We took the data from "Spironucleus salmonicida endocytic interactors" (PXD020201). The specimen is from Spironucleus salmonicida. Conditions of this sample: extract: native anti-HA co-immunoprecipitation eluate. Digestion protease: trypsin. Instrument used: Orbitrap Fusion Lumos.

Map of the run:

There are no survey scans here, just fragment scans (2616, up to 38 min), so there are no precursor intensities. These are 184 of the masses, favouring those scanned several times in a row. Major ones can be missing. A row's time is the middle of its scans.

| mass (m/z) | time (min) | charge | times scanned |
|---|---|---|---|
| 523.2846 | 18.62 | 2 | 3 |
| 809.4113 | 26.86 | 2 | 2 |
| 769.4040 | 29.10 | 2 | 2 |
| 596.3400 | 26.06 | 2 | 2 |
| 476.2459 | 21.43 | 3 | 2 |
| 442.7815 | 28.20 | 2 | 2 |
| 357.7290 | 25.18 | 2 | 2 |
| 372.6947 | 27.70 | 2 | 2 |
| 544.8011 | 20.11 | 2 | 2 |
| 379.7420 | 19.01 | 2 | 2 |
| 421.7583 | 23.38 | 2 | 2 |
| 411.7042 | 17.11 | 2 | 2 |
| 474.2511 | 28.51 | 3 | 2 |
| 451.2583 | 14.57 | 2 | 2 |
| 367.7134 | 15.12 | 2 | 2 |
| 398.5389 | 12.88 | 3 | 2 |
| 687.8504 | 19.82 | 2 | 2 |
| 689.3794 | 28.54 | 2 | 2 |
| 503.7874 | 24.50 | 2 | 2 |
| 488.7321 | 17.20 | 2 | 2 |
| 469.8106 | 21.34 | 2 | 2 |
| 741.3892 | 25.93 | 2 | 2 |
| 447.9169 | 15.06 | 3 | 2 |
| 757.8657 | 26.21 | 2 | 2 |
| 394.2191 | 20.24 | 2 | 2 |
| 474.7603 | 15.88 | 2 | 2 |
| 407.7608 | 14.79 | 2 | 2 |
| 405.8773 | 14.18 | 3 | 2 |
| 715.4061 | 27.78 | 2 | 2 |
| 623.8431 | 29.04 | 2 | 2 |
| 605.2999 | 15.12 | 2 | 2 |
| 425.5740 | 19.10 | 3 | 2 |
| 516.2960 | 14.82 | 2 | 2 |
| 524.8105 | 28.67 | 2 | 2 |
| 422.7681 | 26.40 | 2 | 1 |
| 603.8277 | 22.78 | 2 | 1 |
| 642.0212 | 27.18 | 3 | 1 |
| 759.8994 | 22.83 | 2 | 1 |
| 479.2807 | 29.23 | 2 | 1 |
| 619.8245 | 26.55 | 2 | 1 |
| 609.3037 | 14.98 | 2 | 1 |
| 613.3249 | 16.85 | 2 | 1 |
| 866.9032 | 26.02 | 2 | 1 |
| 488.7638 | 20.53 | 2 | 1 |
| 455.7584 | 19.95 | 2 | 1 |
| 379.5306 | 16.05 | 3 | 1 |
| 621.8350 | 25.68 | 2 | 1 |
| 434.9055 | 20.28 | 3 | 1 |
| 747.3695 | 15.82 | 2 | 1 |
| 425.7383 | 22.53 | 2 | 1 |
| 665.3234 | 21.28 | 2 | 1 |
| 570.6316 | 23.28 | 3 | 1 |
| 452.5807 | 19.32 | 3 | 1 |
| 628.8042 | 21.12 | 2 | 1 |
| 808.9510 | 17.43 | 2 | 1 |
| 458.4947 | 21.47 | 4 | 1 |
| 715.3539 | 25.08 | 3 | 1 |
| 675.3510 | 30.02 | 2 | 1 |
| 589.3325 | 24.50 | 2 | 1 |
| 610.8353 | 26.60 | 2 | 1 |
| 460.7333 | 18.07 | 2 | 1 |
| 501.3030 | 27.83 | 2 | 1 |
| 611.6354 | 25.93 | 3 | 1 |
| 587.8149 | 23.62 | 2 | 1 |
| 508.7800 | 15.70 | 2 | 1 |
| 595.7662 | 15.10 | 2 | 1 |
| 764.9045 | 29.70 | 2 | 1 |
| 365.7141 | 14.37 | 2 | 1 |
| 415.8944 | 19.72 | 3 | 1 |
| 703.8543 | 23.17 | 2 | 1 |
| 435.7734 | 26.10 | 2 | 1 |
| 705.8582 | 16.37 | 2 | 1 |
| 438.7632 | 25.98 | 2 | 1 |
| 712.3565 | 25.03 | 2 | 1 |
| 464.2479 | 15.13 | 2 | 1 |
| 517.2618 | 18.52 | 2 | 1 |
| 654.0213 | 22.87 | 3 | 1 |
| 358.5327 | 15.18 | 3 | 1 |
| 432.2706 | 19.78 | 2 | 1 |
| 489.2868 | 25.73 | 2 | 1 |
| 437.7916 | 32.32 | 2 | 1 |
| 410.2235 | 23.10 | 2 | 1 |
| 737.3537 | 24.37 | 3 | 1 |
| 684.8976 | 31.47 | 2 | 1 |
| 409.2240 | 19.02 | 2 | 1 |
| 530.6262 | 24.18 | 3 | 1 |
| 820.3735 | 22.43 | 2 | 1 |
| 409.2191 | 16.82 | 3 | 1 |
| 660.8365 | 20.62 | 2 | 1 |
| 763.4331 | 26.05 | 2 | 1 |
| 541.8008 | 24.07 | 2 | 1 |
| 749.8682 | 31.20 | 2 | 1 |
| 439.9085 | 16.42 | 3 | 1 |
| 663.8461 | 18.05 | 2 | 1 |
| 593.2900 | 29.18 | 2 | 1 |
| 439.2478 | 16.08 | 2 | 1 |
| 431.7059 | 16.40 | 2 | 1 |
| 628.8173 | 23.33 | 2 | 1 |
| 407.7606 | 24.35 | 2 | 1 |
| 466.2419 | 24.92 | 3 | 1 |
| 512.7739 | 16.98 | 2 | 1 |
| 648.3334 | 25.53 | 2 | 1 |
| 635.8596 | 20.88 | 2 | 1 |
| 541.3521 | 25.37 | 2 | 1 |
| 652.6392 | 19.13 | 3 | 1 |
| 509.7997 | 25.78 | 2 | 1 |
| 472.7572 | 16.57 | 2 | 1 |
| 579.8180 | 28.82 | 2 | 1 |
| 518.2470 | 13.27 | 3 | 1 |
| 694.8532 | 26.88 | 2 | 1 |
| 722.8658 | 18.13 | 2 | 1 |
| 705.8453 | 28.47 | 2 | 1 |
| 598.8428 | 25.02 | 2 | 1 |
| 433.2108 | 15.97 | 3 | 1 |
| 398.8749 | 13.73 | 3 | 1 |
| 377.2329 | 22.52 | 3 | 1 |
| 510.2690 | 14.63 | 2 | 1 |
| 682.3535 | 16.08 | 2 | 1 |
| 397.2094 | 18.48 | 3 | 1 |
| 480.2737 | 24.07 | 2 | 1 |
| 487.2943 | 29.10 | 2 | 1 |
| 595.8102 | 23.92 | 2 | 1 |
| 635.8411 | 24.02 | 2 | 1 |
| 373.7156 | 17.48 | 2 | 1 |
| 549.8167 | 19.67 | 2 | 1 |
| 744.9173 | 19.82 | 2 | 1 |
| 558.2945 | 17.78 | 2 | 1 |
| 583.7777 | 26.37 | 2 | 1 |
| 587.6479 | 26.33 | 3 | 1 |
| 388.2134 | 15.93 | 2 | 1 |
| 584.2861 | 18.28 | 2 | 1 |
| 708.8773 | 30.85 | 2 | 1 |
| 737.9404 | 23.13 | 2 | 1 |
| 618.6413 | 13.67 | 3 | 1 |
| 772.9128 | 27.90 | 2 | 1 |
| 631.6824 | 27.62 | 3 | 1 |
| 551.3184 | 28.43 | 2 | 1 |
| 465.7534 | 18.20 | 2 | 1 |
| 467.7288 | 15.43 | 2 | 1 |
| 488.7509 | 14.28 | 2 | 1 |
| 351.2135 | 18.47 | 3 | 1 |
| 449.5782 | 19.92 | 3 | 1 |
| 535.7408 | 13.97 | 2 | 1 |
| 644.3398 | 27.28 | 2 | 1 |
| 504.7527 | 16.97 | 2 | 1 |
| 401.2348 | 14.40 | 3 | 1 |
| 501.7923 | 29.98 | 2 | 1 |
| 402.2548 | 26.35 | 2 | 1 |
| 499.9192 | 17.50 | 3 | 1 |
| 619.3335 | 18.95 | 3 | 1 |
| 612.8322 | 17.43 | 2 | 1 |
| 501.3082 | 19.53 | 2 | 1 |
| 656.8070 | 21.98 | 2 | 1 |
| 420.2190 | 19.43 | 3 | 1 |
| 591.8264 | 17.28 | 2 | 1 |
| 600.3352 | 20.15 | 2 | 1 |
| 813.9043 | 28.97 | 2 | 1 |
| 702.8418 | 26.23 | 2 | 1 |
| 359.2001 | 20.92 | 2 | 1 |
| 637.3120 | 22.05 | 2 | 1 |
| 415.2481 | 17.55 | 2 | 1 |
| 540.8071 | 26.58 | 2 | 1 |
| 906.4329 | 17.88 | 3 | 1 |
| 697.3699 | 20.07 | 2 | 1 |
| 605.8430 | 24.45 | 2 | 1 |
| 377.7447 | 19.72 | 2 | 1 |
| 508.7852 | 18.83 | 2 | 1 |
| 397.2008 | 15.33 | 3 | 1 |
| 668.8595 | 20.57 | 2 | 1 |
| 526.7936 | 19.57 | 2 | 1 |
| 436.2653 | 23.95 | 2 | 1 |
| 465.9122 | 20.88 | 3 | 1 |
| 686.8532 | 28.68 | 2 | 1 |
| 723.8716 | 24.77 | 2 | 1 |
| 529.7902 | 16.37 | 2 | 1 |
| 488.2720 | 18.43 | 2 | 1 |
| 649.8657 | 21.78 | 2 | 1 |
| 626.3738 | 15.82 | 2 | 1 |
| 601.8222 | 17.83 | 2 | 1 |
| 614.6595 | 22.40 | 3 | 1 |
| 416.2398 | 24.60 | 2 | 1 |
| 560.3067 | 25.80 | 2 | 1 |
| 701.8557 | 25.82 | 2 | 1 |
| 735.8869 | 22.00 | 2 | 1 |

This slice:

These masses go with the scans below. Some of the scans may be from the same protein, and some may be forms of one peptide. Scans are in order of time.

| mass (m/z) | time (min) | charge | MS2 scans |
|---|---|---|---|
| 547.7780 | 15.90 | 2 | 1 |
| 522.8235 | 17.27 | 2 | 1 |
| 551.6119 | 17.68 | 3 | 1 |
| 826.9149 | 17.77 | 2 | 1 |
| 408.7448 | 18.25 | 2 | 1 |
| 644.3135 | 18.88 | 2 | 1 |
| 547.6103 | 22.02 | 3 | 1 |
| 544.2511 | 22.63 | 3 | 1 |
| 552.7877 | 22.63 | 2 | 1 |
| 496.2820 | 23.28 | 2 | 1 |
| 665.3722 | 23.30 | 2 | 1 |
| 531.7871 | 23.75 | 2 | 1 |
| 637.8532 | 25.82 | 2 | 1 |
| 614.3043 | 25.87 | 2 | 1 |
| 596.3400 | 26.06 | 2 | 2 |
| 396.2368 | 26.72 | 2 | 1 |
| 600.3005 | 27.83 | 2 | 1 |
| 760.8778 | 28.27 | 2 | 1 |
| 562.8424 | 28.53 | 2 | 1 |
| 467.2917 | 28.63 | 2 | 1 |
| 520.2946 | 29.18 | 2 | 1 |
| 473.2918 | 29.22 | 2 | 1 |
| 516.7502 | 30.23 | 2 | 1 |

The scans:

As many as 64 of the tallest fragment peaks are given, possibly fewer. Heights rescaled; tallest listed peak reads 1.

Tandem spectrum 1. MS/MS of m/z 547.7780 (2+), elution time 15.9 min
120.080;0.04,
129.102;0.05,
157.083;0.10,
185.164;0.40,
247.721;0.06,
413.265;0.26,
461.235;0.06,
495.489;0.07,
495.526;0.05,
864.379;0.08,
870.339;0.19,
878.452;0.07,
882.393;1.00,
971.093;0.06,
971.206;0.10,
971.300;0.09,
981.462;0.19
Best hit: IVGSNYANEK 0.90
Protein: Kinesin-like protein (SS50377_16811, V6LGL1)
Peak assignments: [(129.102, "y1-H2O+"), (185.164, "a2+"), (461.235, "y4+"), (864.379, "y8-H2O+"), (882.393, "y8+"), (981.462, "y9+")]

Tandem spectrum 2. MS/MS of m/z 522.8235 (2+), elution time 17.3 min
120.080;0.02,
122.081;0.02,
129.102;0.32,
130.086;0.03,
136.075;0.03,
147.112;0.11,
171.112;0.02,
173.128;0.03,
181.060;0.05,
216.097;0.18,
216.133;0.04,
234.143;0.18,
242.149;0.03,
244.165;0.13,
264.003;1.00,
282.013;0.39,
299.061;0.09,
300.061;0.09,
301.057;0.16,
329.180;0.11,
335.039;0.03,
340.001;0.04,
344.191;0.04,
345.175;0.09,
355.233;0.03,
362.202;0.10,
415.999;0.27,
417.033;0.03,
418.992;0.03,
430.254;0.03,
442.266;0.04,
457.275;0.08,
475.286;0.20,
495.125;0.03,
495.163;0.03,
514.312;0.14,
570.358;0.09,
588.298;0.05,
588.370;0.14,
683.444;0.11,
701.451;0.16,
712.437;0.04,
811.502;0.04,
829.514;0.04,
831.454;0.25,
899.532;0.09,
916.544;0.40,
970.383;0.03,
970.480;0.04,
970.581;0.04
Best hit: KSQLIIQSK 0.99
Protein: Kinesin-associated protein (SS50377_16130, V6LTE8)
Peak assignments: [(129.102, "y1-H2O+"), (130.086, "y1-NH3+"), (147.112, "y1+"), (216.133, "b2+"), (234.143, "y2+"), (329.180, "SQL internal"), (344.191, "b3+"), (345.175, "y3-NH3+"), (355.233, "QLI internal"), (362.202, "y3+"), (442.266, "SQLI internal"), (457.275, "b4+"), (475.286, "y4+"), (514.312, "p-NH3++"), (570.358, "b5+"), (588.370, "y5+"), (683.444, "b6+"), (701.451, "y6+"), (811.502, "b7+"), (829.514, "y7+"), (916.544, "y8+")]

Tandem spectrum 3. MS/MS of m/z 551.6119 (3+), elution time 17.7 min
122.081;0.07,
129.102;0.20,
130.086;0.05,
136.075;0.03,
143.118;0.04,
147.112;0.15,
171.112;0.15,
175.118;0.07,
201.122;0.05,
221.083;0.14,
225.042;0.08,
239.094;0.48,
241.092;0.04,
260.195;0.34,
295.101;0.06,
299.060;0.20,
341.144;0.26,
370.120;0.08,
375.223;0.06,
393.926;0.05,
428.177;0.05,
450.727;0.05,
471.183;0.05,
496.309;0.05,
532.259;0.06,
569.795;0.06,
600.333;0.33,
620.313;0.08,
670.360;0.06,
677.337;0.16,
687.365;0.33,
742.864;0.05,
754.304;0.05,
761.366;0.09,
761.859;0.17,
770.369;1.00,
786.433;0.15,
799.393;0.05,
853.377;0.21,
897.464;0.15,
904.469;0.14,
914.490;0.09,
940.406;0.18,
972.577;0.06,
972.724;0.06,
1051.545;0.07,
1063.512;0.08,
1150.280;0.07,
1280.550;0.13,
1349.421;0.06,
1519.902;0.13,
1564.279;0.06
Best hit: IGENTSHQVSPQDLK 0.99
Protein: Protein phosphatase 2A regulatory subunit (SS50377_16825, V6LIC3)
Peak assignments: [(129.102, "y1-H2O+"), (130.086, "y1-NH3+"), (143.118, "a2+"), (147.112, "y1+"), (171.112, "b2+"), (260.195, "y2+"), (341.144, "PQD internal"), (375.223, "y3+"), (428.177, "SPQD internal"), (569.795, "y10++"), (600.333, "y5+"), (620.313, "y11++"), (677.337, "y12++"), (687.365, "y6+"), (761.366, "y14-H2O++"), (761.859, "y14-NH3++"), (770.369, "y14++"), (786.433, "y7+"), (897.464, "y8-NH3+"), (914.490, "y8+"), (1051.545, "y9+")]

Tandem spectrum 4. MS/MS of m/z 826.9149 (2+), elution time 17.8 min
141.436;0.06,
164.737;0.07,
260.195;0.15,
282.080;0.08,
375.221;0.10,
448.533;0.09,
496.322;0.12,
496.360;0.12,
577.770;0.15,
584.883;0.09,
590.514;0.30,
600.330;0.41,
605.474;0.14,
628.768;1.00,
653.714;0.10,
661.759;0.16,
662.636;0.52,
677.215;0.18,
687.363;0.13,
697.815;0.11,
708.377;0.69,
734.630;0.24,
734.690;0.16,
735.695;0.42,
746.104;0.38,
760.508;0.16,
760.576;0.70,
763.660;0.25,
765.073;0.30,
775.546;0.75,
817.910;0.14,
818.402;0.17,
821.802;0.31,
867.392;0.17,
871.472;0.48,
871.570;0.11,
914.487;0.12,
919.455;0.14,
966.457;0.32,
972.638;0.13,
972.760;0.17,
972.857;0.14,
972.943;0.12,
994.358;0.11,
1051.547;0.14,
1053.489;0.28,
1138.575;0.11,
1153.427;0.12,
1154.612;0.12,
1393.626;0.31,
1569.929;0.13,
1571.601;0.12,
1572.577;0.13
Same neutral mass as scan 3, in a different charge state and at about the same time. Shared peaks include that scan's y2+, y3+, y5+, y6+, y8+ and y9+.
Best hit: IGENTSHQVSPQDLK 0.99
Protein: Protein phosphatase 2A regulatory subunit (SS50377_16825, V6LIC3)
Peak assignments: [(260.195, "y2+"), (375.221, "y3+"), (600.330, "y5+"), (687.363, "y6+"), (817.910, "p-H2O++"), (818.402, "p-NH3++"), (867.392, "b8+"), (914.487, "y8+"), (966.457, "b9+"), (1051.547, "y9+"), (1053.489, "b10+"), (1138.575, "y10+"), (1393.626, "b13+")]

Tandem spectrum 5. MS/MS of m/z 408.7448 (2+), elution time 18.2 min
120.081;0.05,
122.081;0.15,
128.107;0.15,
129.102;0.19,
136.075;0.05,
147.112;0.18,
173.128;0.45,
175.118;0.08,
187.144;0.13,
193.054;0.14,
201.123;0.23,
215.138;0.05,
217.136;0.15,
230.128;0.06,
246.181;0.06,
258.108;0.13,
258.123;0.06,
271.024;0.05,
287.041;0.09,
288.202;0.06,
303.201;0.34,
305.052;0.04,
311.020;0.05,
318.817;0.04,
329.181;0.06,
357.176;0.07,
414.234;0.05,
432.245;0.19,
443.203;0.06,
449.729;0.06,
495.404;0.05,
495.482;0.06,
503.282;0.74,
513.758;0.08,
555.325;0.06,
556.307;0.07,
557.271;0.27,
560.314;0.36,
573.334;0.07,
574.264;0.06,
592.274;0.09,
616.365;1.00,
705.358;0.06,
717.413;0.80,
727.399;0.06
Best hit: VTIAEGVK 0.99
Protein: Protein phosphatase 2A regulatory subunit (SS50377_16825, V6LIC3)
Peak assignments: [(129.102, "y1-H2O+"), (147.112, "y1+"), (173.128, "a2+"), (187.144, "TI-CO internal"), (201.123, "b2+"), (215.138, "TI internal"), (246.181, "y2+"), (258.108, "AEG internal"), (303.201, "y3+"), (357.176, "AEGV internal"), (414.234, "y4-H2O+"), (432.245, "y4+"), (503.282, "y5+"), (616.365, "y6+"), (717.413, "y7+")]

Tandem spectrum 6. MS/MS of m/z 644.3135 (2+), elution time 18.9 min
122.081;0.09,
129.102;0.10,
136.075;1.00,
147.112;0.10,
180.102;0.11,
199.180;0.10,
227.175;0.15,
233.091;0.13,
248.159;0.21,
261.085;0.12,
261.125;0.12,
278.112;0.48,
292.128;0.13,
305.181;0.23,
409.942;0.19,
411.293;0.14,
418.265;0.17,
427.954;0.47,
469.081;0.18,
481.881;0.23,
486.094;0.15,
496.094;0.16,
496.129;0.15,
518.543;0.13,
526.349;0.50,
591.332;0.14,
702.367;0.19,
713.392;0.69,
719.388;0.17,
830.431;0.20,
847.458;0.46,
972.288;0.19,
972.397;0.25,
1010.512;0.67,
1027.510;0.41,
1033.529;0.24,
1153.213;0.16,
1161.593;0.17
Best hit: YNYQQTIETK 0.99
Protein: Uncharacterized protein (SS50377_14357, V6LYA8)
Peak assignments: [(129.102, "y1-H2O+"), (136.075, "immonium Y"), (147.112, "y1+"), (248.159, "y2+"), (261.085, "b2-NH3+"), (278.112, "b2+"), (591.332, "y5+"), (702.367, "y6-NH3+"), (719.388, "y6+"), (1010.512, "y8+")]

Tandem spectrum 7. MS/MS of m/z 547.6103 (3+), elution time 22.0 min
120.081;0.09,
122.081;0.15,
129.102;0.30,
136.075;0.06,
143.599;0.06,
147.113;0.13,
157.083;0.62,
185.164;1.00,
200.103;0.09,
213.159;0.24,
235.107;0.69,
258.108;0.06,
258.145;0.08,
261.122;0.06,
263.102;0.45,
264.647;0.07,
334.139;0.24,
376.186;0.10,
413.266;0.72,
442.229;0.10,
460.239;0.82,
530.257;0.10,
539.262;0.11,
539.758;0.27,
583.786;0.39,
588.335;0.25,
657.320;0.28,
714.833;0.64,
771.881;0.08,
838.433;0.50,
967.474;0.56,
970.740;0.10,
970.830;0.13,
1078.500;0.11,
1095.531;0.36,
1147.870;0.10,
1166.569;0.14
Best hit: VIDFAQESYKPSEK 0.99
Protein: Uncharacterized protein (SS50377_14357, V6LYA8)
Peak assignments: [(120.081, "immonium F"), (129.102, "y1-H2O+"), (136.075, "immonium Y"), (147.113, "y1+"), (185.164, "a2+"), (200.103, "AQ internal"), (213.159, "b2+"), (235.107, "DF-CO internal"), (258.108, "QE internal"), (258.145, "y2-H2O+"), (263.102, "DF internal"), (334.139, "DFA internal"), (376.186, "IDF internal"), (442.229, "y4-H2O+"), (460.239, "y4+"), (539.262, "y9-H2O++"), (539.758, "y9-NH3++"), (583.786, "y10++"), (588.335, "y5+"), (657.320, "y11++"), (714.833, "y12++"), (838.433, "y7+"), (967.474, "y8+"), (1078.500, "y9-NH3+"), (1095.531, "y9+"), (1166.569, "y10+")]

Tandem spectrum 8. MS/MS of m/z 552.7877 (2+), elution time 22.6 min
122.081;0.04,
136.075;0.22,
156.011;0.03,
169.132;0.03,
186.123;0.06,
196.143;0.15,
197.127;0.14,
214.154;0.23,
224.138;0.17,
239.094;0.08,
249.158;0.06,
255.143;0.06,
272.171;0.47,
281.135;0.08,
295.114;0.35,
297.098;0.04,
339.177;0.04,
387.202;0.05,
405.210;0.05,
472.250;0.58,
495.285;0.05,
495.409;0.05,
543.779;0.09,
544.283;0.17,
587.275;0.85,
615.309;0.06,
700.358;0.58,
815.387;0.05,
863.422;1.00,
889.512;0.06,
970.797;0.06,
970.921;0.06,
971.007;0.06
Best hit: QLYIDAEPR 0.99
Protein: Protein phosphatase 2A regulatory subunit (SS50377_16825, V6LIC3)
Peak assignments: [(136.075, "immonium Y"), (214.154, "a2+"), (224.138, "b2-H2O+"), (255.143, "y2-NH3+"), (272.171, "y2+"), (387.202, "b3-H2O+"), (405.210, "b3+"), (472.250, "y4+"), (543.779, "p-H2O++"), (587.275, "y5+"), (615.309, "b5-H2O+"), (700.358, "y6+"), (815.387, "b7-H2O+"), (863.422, "y7+")]

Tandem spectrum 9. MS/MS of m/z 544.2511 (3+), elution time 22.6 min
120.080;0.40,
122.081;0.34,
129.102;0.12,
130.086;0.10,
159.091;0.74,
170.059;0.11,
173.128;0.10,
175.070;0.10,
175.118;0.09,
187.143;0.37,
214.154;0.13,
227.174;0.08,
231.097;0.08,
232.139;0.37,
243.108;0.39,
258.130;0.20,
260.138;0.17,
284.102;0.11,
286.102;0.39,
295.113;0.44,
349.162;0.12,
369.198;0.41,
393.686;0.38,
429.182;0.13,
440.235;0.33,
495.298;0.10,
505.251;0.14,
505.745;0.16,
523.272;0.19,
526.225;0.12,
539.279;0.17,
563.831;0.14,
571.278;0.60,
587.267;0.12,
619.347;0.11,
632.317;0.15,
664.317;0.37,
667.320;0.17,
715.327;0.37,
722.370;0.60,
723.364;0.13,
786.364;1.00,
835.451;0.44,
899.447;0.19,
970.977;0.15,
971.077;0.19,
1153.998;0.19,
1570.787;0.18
Best hit: DSTWNQIAQM[Oxidation]AHGR 0.99
Protein: Protein phosphatase 2A regulatory subunit (SS50377_16825, V6LIC3)
Peak assignments: [(159.091, "immonium W"), (175.070, "a2+"), (175.118, "y1+"), (232.139, "y2+"), (243.108, "NQ internal"), (286.102, "b3-H2O+"), (369.198, "y3+"), (393.686, "y7++"), (440.235, "y4+"), (505.745, "y9-NH3++"), (523.272, "y5-CH4SO+"), (539.279, "y10-CH4SO++"), (571.278, "y10++"), (587.267, "y5+"), (632.317, "y11-CH4SO++"), (664.317, "y11++"), (715.327, "y6+"), (722.370, "y7-CH4SO+"), (786.364, "y7+"), (835.451, "y8-CH4SO+"), (899.447, "y8+")]

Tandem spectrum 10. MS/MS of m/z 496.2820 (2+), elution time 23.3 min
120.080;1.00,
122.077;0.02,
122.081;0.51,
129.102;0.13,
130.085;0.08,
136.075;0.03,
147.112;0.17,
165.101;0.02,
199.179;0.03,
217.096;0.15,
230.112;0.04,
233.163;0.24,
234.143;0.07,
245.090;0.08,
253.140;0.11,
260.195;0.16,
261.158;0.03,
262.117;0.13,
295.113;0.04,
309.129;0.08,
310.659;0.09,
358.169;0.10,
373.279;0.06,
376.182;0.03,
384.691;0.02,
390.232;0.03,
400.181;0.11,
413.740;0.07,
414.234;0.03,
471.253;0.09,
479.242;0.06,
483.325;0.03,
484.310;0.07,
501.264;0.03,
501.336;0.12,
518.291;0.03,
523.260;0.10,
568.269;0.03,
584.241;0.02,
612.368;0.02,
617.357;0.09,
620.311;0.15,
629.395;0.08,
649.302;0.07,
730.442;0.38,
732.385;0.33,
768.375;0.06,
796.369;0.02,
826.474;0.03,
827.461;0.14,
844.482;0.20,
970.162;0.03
Best hit: FNTQQILK 0.99
Protein: Heat shock protein 70 (SS50377_16516, V6LGV5)
Peak assignments: [(120.080, "immonium F"), (129.102, "y1-H2O+"), (130.085, "y1-NH3+"), (147.112, "y1+"), (230.112, "TQ internal"), (245.090, "b2-NH3+"), (260.195, "y2+"), (262.117, "b2+"), (358.169, "TQQ internal"), (373.279, "y3+"), (413.740, "y7-H2O++"), (414.234, "y7-NH3++"), (471.253, "TQQI internal"), (483.325, "y4-H2O+"), (484.310, "y4-NH3+"), (501.336, "y4+"), (612.368, "y5-NH3+"), (629.395, "y5+"), (730.442, "y6+"), (826.474, "y7-H2O+"), (827.461, "y7-NH3+"), (844.482, "y7+")]

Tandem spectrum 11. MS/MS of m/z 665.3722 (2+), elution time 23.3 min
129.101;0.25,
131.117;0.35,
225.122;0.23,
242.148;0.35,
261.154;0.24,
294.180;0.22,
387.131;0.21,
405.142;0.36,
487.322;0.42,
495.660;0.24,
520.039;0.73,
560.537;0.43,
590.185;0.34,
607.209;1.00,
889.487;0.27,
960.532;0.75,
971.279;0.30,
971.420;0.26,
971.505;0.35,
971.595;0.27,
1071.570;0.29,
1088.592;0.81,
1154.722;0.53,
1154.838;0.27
Best hit: LQQADSSILLNK 0.90
Protein: Uncharacterized protein (SS50377_17785, V6LP23)
Peak assignments: [(129.101, "y1-H2O+"), (225.122, "b2-NH3+"), (242.148, "b2+"), (261.154, "y2+"), (487.322, "y4+"), (889.487, "y8+"), (960.532, "y9+"), (1071.570, "y10-NH3+"), (1088.592, "y10+")]

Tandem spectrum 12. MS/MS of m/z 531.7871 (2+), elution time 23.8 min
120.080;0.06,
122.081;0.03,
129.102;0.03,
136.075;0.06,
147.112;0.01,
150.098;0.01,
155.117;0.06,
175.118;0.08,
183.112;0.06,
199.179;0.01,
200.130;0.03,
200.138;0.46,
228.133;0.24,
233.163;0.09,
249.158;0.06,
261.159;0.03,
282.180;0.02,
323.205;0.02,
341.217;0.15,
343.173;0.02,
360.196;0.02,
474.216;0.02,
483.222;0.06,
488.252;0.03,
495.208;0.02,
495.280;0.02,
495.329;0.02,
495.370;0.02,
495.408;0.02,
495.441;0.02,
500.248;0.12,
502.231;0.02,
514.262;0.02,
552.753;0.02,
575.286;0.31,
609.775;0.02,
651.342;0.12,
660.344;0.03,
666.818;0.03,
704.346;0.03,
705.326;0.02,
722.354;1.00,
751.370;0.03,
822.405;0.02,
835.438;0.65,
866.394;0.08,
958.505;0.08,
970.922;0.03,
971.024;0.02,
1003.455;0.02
Best hit: NLIFSQNAR 0.99
Protein: Kinesin-associated protein (SS50377_16130, V6LTE8)
Peak assignments: [(120.080, "immonium F"), (175.118, "y1+"), (200.138, "a2+"), (228.133, "b2+"), (233.163, "IF-CO internal"), (261.159, "IF internal"), (323.205, "b3-H2O+"), (341.217, "b3+"), (343.173, "y3-NH3+"), (360.196, "y3+"), (488.252, "y4+"), (575.286, "y5+"), (704.346, "y6-H2O+"), (705.326, "y6-NH3+"), (722.354, "y6+"), (835.438, "y7+")]

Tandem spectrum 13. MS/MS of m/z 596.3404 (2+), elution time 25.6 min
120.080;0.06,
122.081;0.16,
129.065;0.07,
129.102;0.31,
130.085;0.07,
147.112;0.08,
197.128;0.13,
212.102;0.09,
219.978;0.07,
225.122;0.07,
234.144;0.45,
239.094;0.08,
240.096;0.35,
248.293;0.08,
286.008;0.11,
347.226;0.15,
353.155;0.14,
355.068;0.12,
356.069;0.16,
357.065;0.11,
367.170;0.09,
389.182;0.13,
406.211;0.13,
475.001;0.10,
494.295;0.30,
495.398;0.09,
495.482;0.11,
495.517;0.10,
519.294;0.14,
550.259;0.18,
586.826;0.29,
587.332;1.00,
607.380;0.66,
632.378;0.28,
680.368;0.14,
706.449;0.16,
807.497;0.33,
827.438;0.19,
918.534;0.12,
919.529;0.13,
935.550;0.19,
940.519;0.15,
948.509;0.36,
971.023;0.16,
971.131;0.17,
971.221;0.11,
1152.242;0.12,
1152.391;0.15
Best hit: QQQTVLFISK 0.99
Protein: Protein phosphatase 2A regulatory subunit (SS50377_16825, V6LIC3)
Peak assignments: [(120.080, "immonium F"), (129.102, "y1-H2O+"), (130.085, "y1-NH3+"), (147.112, "y1+"), (234.144, "y2+"), (240.096, "b2-NH3+"), (347.226, "y3+"), (367.170, "b3-H2O+"), (494.295, "y4+"), (587.332, "p-H2O++"), (607.380, "y5+"), (680.368, "b6-H2O+"), (706.449, "y6+"), (807.497, "y7+"), (827.438, "b7-H2O+"), (918.534, "y8-NH3+"), (935.550, "y8+"), (940.519, "b8-H2O+")]

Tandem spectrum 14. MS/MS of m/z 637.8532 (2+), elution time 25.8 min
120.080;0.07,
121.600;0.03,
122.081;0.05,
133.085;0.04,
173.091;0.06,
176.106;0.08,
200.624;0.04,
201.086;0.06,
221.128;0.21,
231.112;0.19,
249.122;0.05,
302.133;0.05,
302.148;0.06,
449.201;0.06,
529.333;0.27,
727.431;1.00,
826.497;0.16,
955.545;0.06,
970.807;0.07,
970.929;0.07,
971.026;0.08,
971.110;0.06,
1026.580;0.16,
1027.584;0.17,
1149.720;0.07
Best hit: FTAEVPTPTLAK 0.90
Protein: ASF1 like histone chaperone domain-containing protein (SS50377_17194, V6LF59)
Peak assignments: [(120.080, "immonium F"), (173.091, "TA internal"), (201.086, "AE internal"), (221.128, "a2+"), (231.112, "b2-H2O+"), (249.122, "b2+"), (302.133, "TAE internal"), (302.148, "b3-H2O+"), (449.201, "b4+"), (529.333, "y5+"), (727.431, "y7+"), (826.497, "y8+"), (955.545, "y9+"), (1026.580, "y10+"), (1027.584, "y10+ iso1")]

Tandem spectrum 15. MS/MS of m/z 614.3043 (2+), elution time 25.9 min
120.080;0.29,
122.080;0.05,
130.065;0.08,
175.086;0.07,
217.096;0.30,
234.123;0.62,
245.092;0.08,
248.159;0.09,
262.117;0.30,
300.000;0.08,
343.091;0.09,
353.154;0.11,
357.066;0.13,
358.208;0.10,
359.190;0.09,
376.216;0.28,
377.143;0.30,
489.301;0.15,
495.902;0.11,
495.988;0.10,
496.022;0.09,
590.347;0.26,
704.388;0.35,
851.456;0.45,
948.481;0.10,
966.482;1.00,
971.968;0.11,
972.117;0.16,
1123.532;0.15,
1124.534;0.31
Best hit: NFDFNTLQTK 0.99
Protein: Uncharacterized protein (SS50377_17785, V6LP23)
Peak assignments: [(120.080, "immonium F"), (234.123, "a2+"), (245.092, "b2-NH3+"), (248.159, "y2+"), (262.117, "b2+"), (358.208, "y3-H2O+"), (359.190, "y3-NH3+"), (376.216, "y3+"), (377.143, "b3+"), (489.301, "y4+"), (590.347, "y5+"), (704.388, "y6+"), (851.456, "y7+"), (948.481, "y8-H2O+"), (966.482, "y8+")]

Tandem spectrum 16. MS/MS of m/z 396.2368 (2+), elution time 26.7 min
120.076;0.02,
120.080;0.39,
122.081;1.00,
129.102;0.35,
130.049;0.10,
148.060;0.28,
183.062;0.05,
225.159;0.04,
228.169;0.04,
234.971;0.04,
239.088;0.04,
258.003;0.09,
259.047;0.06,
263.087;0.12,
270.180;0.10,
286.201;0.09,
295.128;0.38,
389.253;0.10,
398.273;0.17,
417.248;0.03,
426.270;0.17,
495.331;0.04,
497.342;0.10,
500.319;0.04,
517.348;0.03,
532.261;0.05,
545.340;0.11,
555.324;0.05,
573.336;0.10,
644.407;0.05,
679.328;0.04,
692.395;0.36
Best hit: VKLGVFE 0.98
Protein: NHL repeat-containing protein (SS50377_17807, V6LFL8)
Peak assignments: [(120.080, "immonium F"), (130.049, "y1-H2O+"), (148.060, "y1+"), (228.169, "b2+"), (270.180, "LGV internal"), (295.128, "y2+"), (398.273, "b4+"), (417.248, "LGVF internal"), (497.342, "b5+"), (644.407, "b6+"), (692.395, "y6+")]

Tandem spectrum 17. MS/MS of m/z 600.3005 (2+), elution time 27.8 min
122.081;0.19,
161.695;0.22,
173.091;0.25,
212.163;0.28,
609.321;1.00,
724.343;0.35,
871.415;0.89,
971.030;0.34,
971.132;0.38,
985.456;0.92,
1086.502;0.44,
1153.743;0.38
Best hit: ITNFDFSDIK 0.99
Protein: Heat shock protein 70 (SS50377_16516, V6LGV5)
Peak assignments: [(609.321, "y5+"), (724.343, "y6+"), (871.415, "y7+"), (985.456, "y8+"), (1086.502, "y9+")]

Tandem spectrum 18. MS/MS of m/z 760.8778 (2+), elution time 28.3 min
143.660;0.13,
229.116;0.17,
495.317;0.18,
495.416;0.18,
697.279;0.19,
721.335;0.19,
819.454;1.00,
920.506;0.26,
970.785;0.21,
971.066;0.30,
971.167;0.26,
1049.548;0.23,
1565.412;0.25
Best hit: IDENETPADYLLK 0.90
Protein: Protein phosphatase 2A regulatory subunit (SS50377_16825, V6LIC3)
Peak assignments: [(229.116, "b2+"), (819.454, "y7+"), (920.506, "y8+"), (1049.548, "y9+")]

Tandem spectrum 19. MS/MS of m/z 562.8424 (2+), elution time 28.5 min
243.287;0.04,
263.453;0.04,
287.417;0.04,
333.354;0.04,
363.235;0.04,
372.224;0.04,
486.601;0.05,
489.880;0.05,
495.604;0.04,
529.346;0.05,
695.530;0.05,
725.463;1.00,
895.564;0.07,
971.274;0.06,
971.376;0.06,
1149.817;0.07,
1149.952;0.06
Best hit: ASAGIPVALGIR 0.90
Protein: Protein phosphatase 2A regulatory subunit (SS50377_16825, V6LIC3)
Peak assignments: [(363.235, "y7++"), (529.346, "y5+"), (725.463, "y7+"), (895.564, "y9+")]

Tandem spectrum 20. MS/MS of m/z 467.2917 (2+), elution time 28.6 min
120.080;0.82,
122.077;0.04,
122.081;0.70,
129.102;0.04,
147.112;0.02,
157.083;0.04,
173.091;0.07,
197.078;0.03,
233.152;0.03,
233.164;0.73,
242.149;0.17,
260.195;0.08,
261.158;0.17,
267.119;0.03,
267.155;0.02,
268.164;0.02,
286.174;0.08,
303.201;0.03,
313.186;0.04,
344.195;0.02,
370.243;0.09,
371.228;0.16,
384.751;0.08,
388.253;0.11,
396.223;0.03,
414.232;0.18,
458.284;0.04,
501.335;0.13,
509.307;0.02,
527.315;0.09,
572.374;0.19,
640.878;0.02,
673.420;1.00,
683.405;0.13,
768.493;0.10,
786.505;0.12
Best hit: FLTALQLK 0.99
Protein: Protein phosphatase 2A regulatory subunit (SS50377_16825, V6LIC3)
Peak assignments: [(120.080, "immonium F"), (129.102, "y1-H2O+"), (147.112, "y1+"), (173.091, "TA internal"), (233.164, "a2+"), (242.149, "LQ internal"), (260.195, "y2+"), (261.158, "b2+"), (268.164, "LTA-H2O internal"), (286.174, "LTA internal"), (313.186, "ALQ internal"), (344.195, "b3-H2O+"), (370.243, "y3-H2O+"), (371.228, "y3-NH3+"), (384.751, "y7-H2O++"), (388.253, "y3+"), (414.232, "TALQ internal"), (458.284, "p-H2O++"), (501.335, "y4+"), (572.374, "y5+"), (673.420, "y6+"), (768.493, "y7-H2O+"), (786.505, "y7+")]

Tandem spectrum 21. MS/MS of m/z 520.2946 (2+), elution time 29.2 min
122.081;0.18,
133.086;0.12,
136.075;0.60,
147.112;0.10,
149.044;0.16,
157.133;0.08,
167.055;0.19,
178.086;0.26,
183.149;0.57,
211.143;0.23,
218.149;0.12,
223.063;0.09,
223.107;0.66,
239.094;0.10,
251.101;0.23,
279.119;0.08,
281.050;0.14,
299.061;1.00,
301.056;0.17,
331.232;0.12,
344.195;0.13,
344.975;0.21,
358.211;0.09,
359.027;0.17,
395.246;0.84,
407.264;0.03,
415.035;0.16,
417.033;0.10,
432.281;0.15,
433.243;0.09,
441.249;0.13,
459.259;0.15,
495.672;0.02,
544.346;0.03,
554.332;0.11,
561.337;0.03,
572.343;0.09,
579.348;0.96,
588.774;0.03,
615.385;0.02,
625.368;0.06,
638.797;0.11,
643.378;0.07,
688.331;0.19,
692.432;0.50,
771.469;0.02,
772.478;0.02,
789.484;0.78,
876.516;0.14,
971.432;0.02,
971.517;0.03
Best hit: YSPIFTLAK 0.99
Protein: Protein phosphatase 2A regulatory subunit (SS50377_16825, V6LIC3)
Peak assignments: [(136.075, "immonium Y"), (147.112, "y1+"), (183.149, "PI-CO internal"), (211.143, "PI internal"), (218.149, "y2+"), (223.107, "a2+"), (251.101, "b2+"), (331.232, "y3+"), (358.211, "PIF internal"), (395.246, "y7++"), (432.281, "y4+"), (433.243, "FTLA internal"), (459.259, "PIFT internal"), (561.337, "y5-H2O+"), (572.343, "PIFTL internal"), (579.348, "y5+"), (643.378, "PIFTLA internal"), (692.432, "y6+"), (771.469, "y7-H2O+"), (789.484, "y7+"), (876.516, "y8+")]

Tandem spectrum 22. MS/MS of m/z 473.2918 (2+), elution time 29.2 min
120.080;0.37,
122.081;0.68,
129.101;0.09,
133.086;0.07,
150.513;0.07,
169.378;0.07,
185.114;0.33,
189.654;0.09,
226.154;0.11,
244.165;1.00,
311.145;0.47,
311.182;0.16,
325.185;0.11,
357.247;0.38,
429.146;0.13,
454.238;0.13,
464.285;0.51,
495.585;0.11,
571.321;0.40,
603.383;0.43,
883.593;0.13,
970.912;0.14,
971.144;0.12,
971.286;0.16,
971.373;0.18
Best hit: QTLFVLPK 0.75
Protein: RING-type domain-containing protein (SS50377_13053, V6LQP1), if the peptide is right
Peak assignments: [(120.080, "immonium F"), (129.101, "y1-H2O+"), (226.154, "y2-H2O+"), (244.165, "y2+"), (325.185, "b3-H2O+"), (357.247, "y3+"), (464.285, "p-H2O++"), (571.321, "b5-H2O+"), (603.383, "y5+")]

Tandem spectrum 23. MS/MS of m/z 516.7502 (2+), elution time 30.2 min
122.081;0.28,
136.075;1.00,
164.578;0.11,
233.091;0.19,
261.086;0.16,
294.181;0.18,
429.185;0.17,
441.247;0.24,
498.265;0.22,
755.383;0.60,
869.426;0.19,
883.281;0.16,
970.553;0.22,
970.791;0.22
Best hit: YNWQFFK 0.99
Protein: Kinesin-associated protein (SS50377_16130, V6LTE8)
Peak assignments: [(136.075, "immonium Y"), (261.086, "b2-NH3+"), (294.181, "y2+"), (429.185, "NWQ internal"), (441.247, "y3+"), (755.383, "y5+"), (869.426, "y6+")]

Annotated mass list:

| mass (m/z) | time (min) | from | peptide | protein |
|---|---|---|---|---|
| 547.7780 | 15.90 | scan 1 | IVGSNYANEK | Kinesin-like protein (V6LGL1) |
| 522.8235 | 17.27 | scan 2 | KSQLIIQSK | Kinesin-associated protein (V6LTE8) |
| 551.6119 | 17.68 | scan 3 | IGENTSHQVSPQDLK | Protein phosphatase 2A regulatory subunit (V6LIC3) |
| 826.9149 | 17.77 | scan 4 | IGENTSHQVSPQDLK | Protein phosphatase 2A regulatory subunit (V6LIC3) |
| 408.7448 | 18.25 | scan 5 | VTIAEGVK | Protein phosphatase 2A regulatory subunit (V6LIC3) |
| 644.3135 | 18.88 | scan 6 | YNYQQTIETK | Uncharacterized protein (V6LYA8) |
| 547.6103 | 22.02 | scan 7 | VIDFAQESYKPSEK | Uncharacterized protein (V6LYA8) |
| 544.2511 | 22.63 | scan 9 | DSTWNQIAQM[Oxidation]AHGR | Protein phosphatase 2A regulatory subunit (V6LIC3) |
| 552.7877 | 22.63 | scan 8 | QLYIDAEPR | Protein phosphatase 2A regulatory subunit (V6LIC3) |
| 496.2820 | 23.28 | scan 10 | FNTQQILK | Heat shock protein 70 (V6LGV5) |
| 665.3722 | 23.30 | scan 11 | LQQADSSILLNK | Uncharacterized protein (V6LP23) |
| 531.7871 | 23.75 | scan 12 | NLIFSQNAR | Kinesin-associated protein (V6LTE8) |
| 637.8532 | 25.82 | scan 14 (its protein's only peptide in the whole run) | FTAEVPTPTLAK | ASF1 like histone chaperone domain-containing protein (V6LF59) (rests on one peptide) |
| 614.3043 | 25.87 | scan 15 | NFDFNTLQTK | Uncharacterized protein (V6LP23) |
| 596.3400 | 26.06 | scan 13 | QQQTVLFISK | Protein phosphatase 2A regulatory subunit (V6LIC3) |
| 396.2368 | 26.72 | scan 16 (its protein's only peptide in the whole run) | VKLGVFE | NHL repeat-containing protein (V6LFL8) (rests on one peptide) |
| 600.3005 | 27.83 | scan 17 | ITNFDFSDIK | Heat shock protein 70 (V6LGV5) |
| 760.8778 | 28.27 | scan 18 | IDENETPADYLLK | Protein phosphatase 2A regulatory subunit (V6LIC3) |
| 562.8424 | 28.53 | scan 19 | ASAGIPVALGIR | Protein phosphatase 2A regulatory subunit (V6LIC3) |
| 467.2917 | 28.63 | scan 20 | FLTALQLK | Protein phosphatase 2A regulatory subunit (V6LIC3) |
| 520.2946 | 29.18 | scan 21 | YSPIFTLAK | Protein phosphatase 2A regulatory subunit (V6LIC3) |
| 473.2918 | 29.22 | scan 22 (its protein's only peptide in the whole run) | QTLFVLPK (uncertain) | RING-type domain-containing protein (V6LQP1), if the peptide is right (rests on one peptide) |
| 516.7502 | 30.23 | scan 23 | YNWQFFK | Kinesin-associated protein (V6LTE8) |

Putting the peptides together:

- Scans 2, 12 and 23: 3 peptides of Kinesin-associated protein (SS50377_16130, V6LTE8). These scans cover residues 617-625, 736-744 and 786-792 of its 797 residues.
- Scans 3, 4, 5, 8, 9, 13, 18, 19, 20 and 21: 9 peptides of Protein phosphatase 2A regulatory subunit (SS50377_16825, V6LIC3). These scans cover residues 49-58, 331-339, 413-436, 491-504, 524-531, 602-614, 647-654 and 670-681 of its 711 residues.
- Scans 6 and 7: 2 peptides of Uncharacterized protein (SS50377_14357, V6LYA8). These scans cover residues 470-483 and 535-544 of its 636 residues.
- Scans 10 and 17: 2 peptides of Heat shock protein 70 (SS50377_16516, V6LGV5). These scans cover residues 241-250 and 497-504 of its 1031 residues.
- Scans 11 and 15: 2 peptides of Uncharacterized protein (SS50377_17785, V6LP23). These scans cover residues 36-45 and 93-104 of its 762 residues.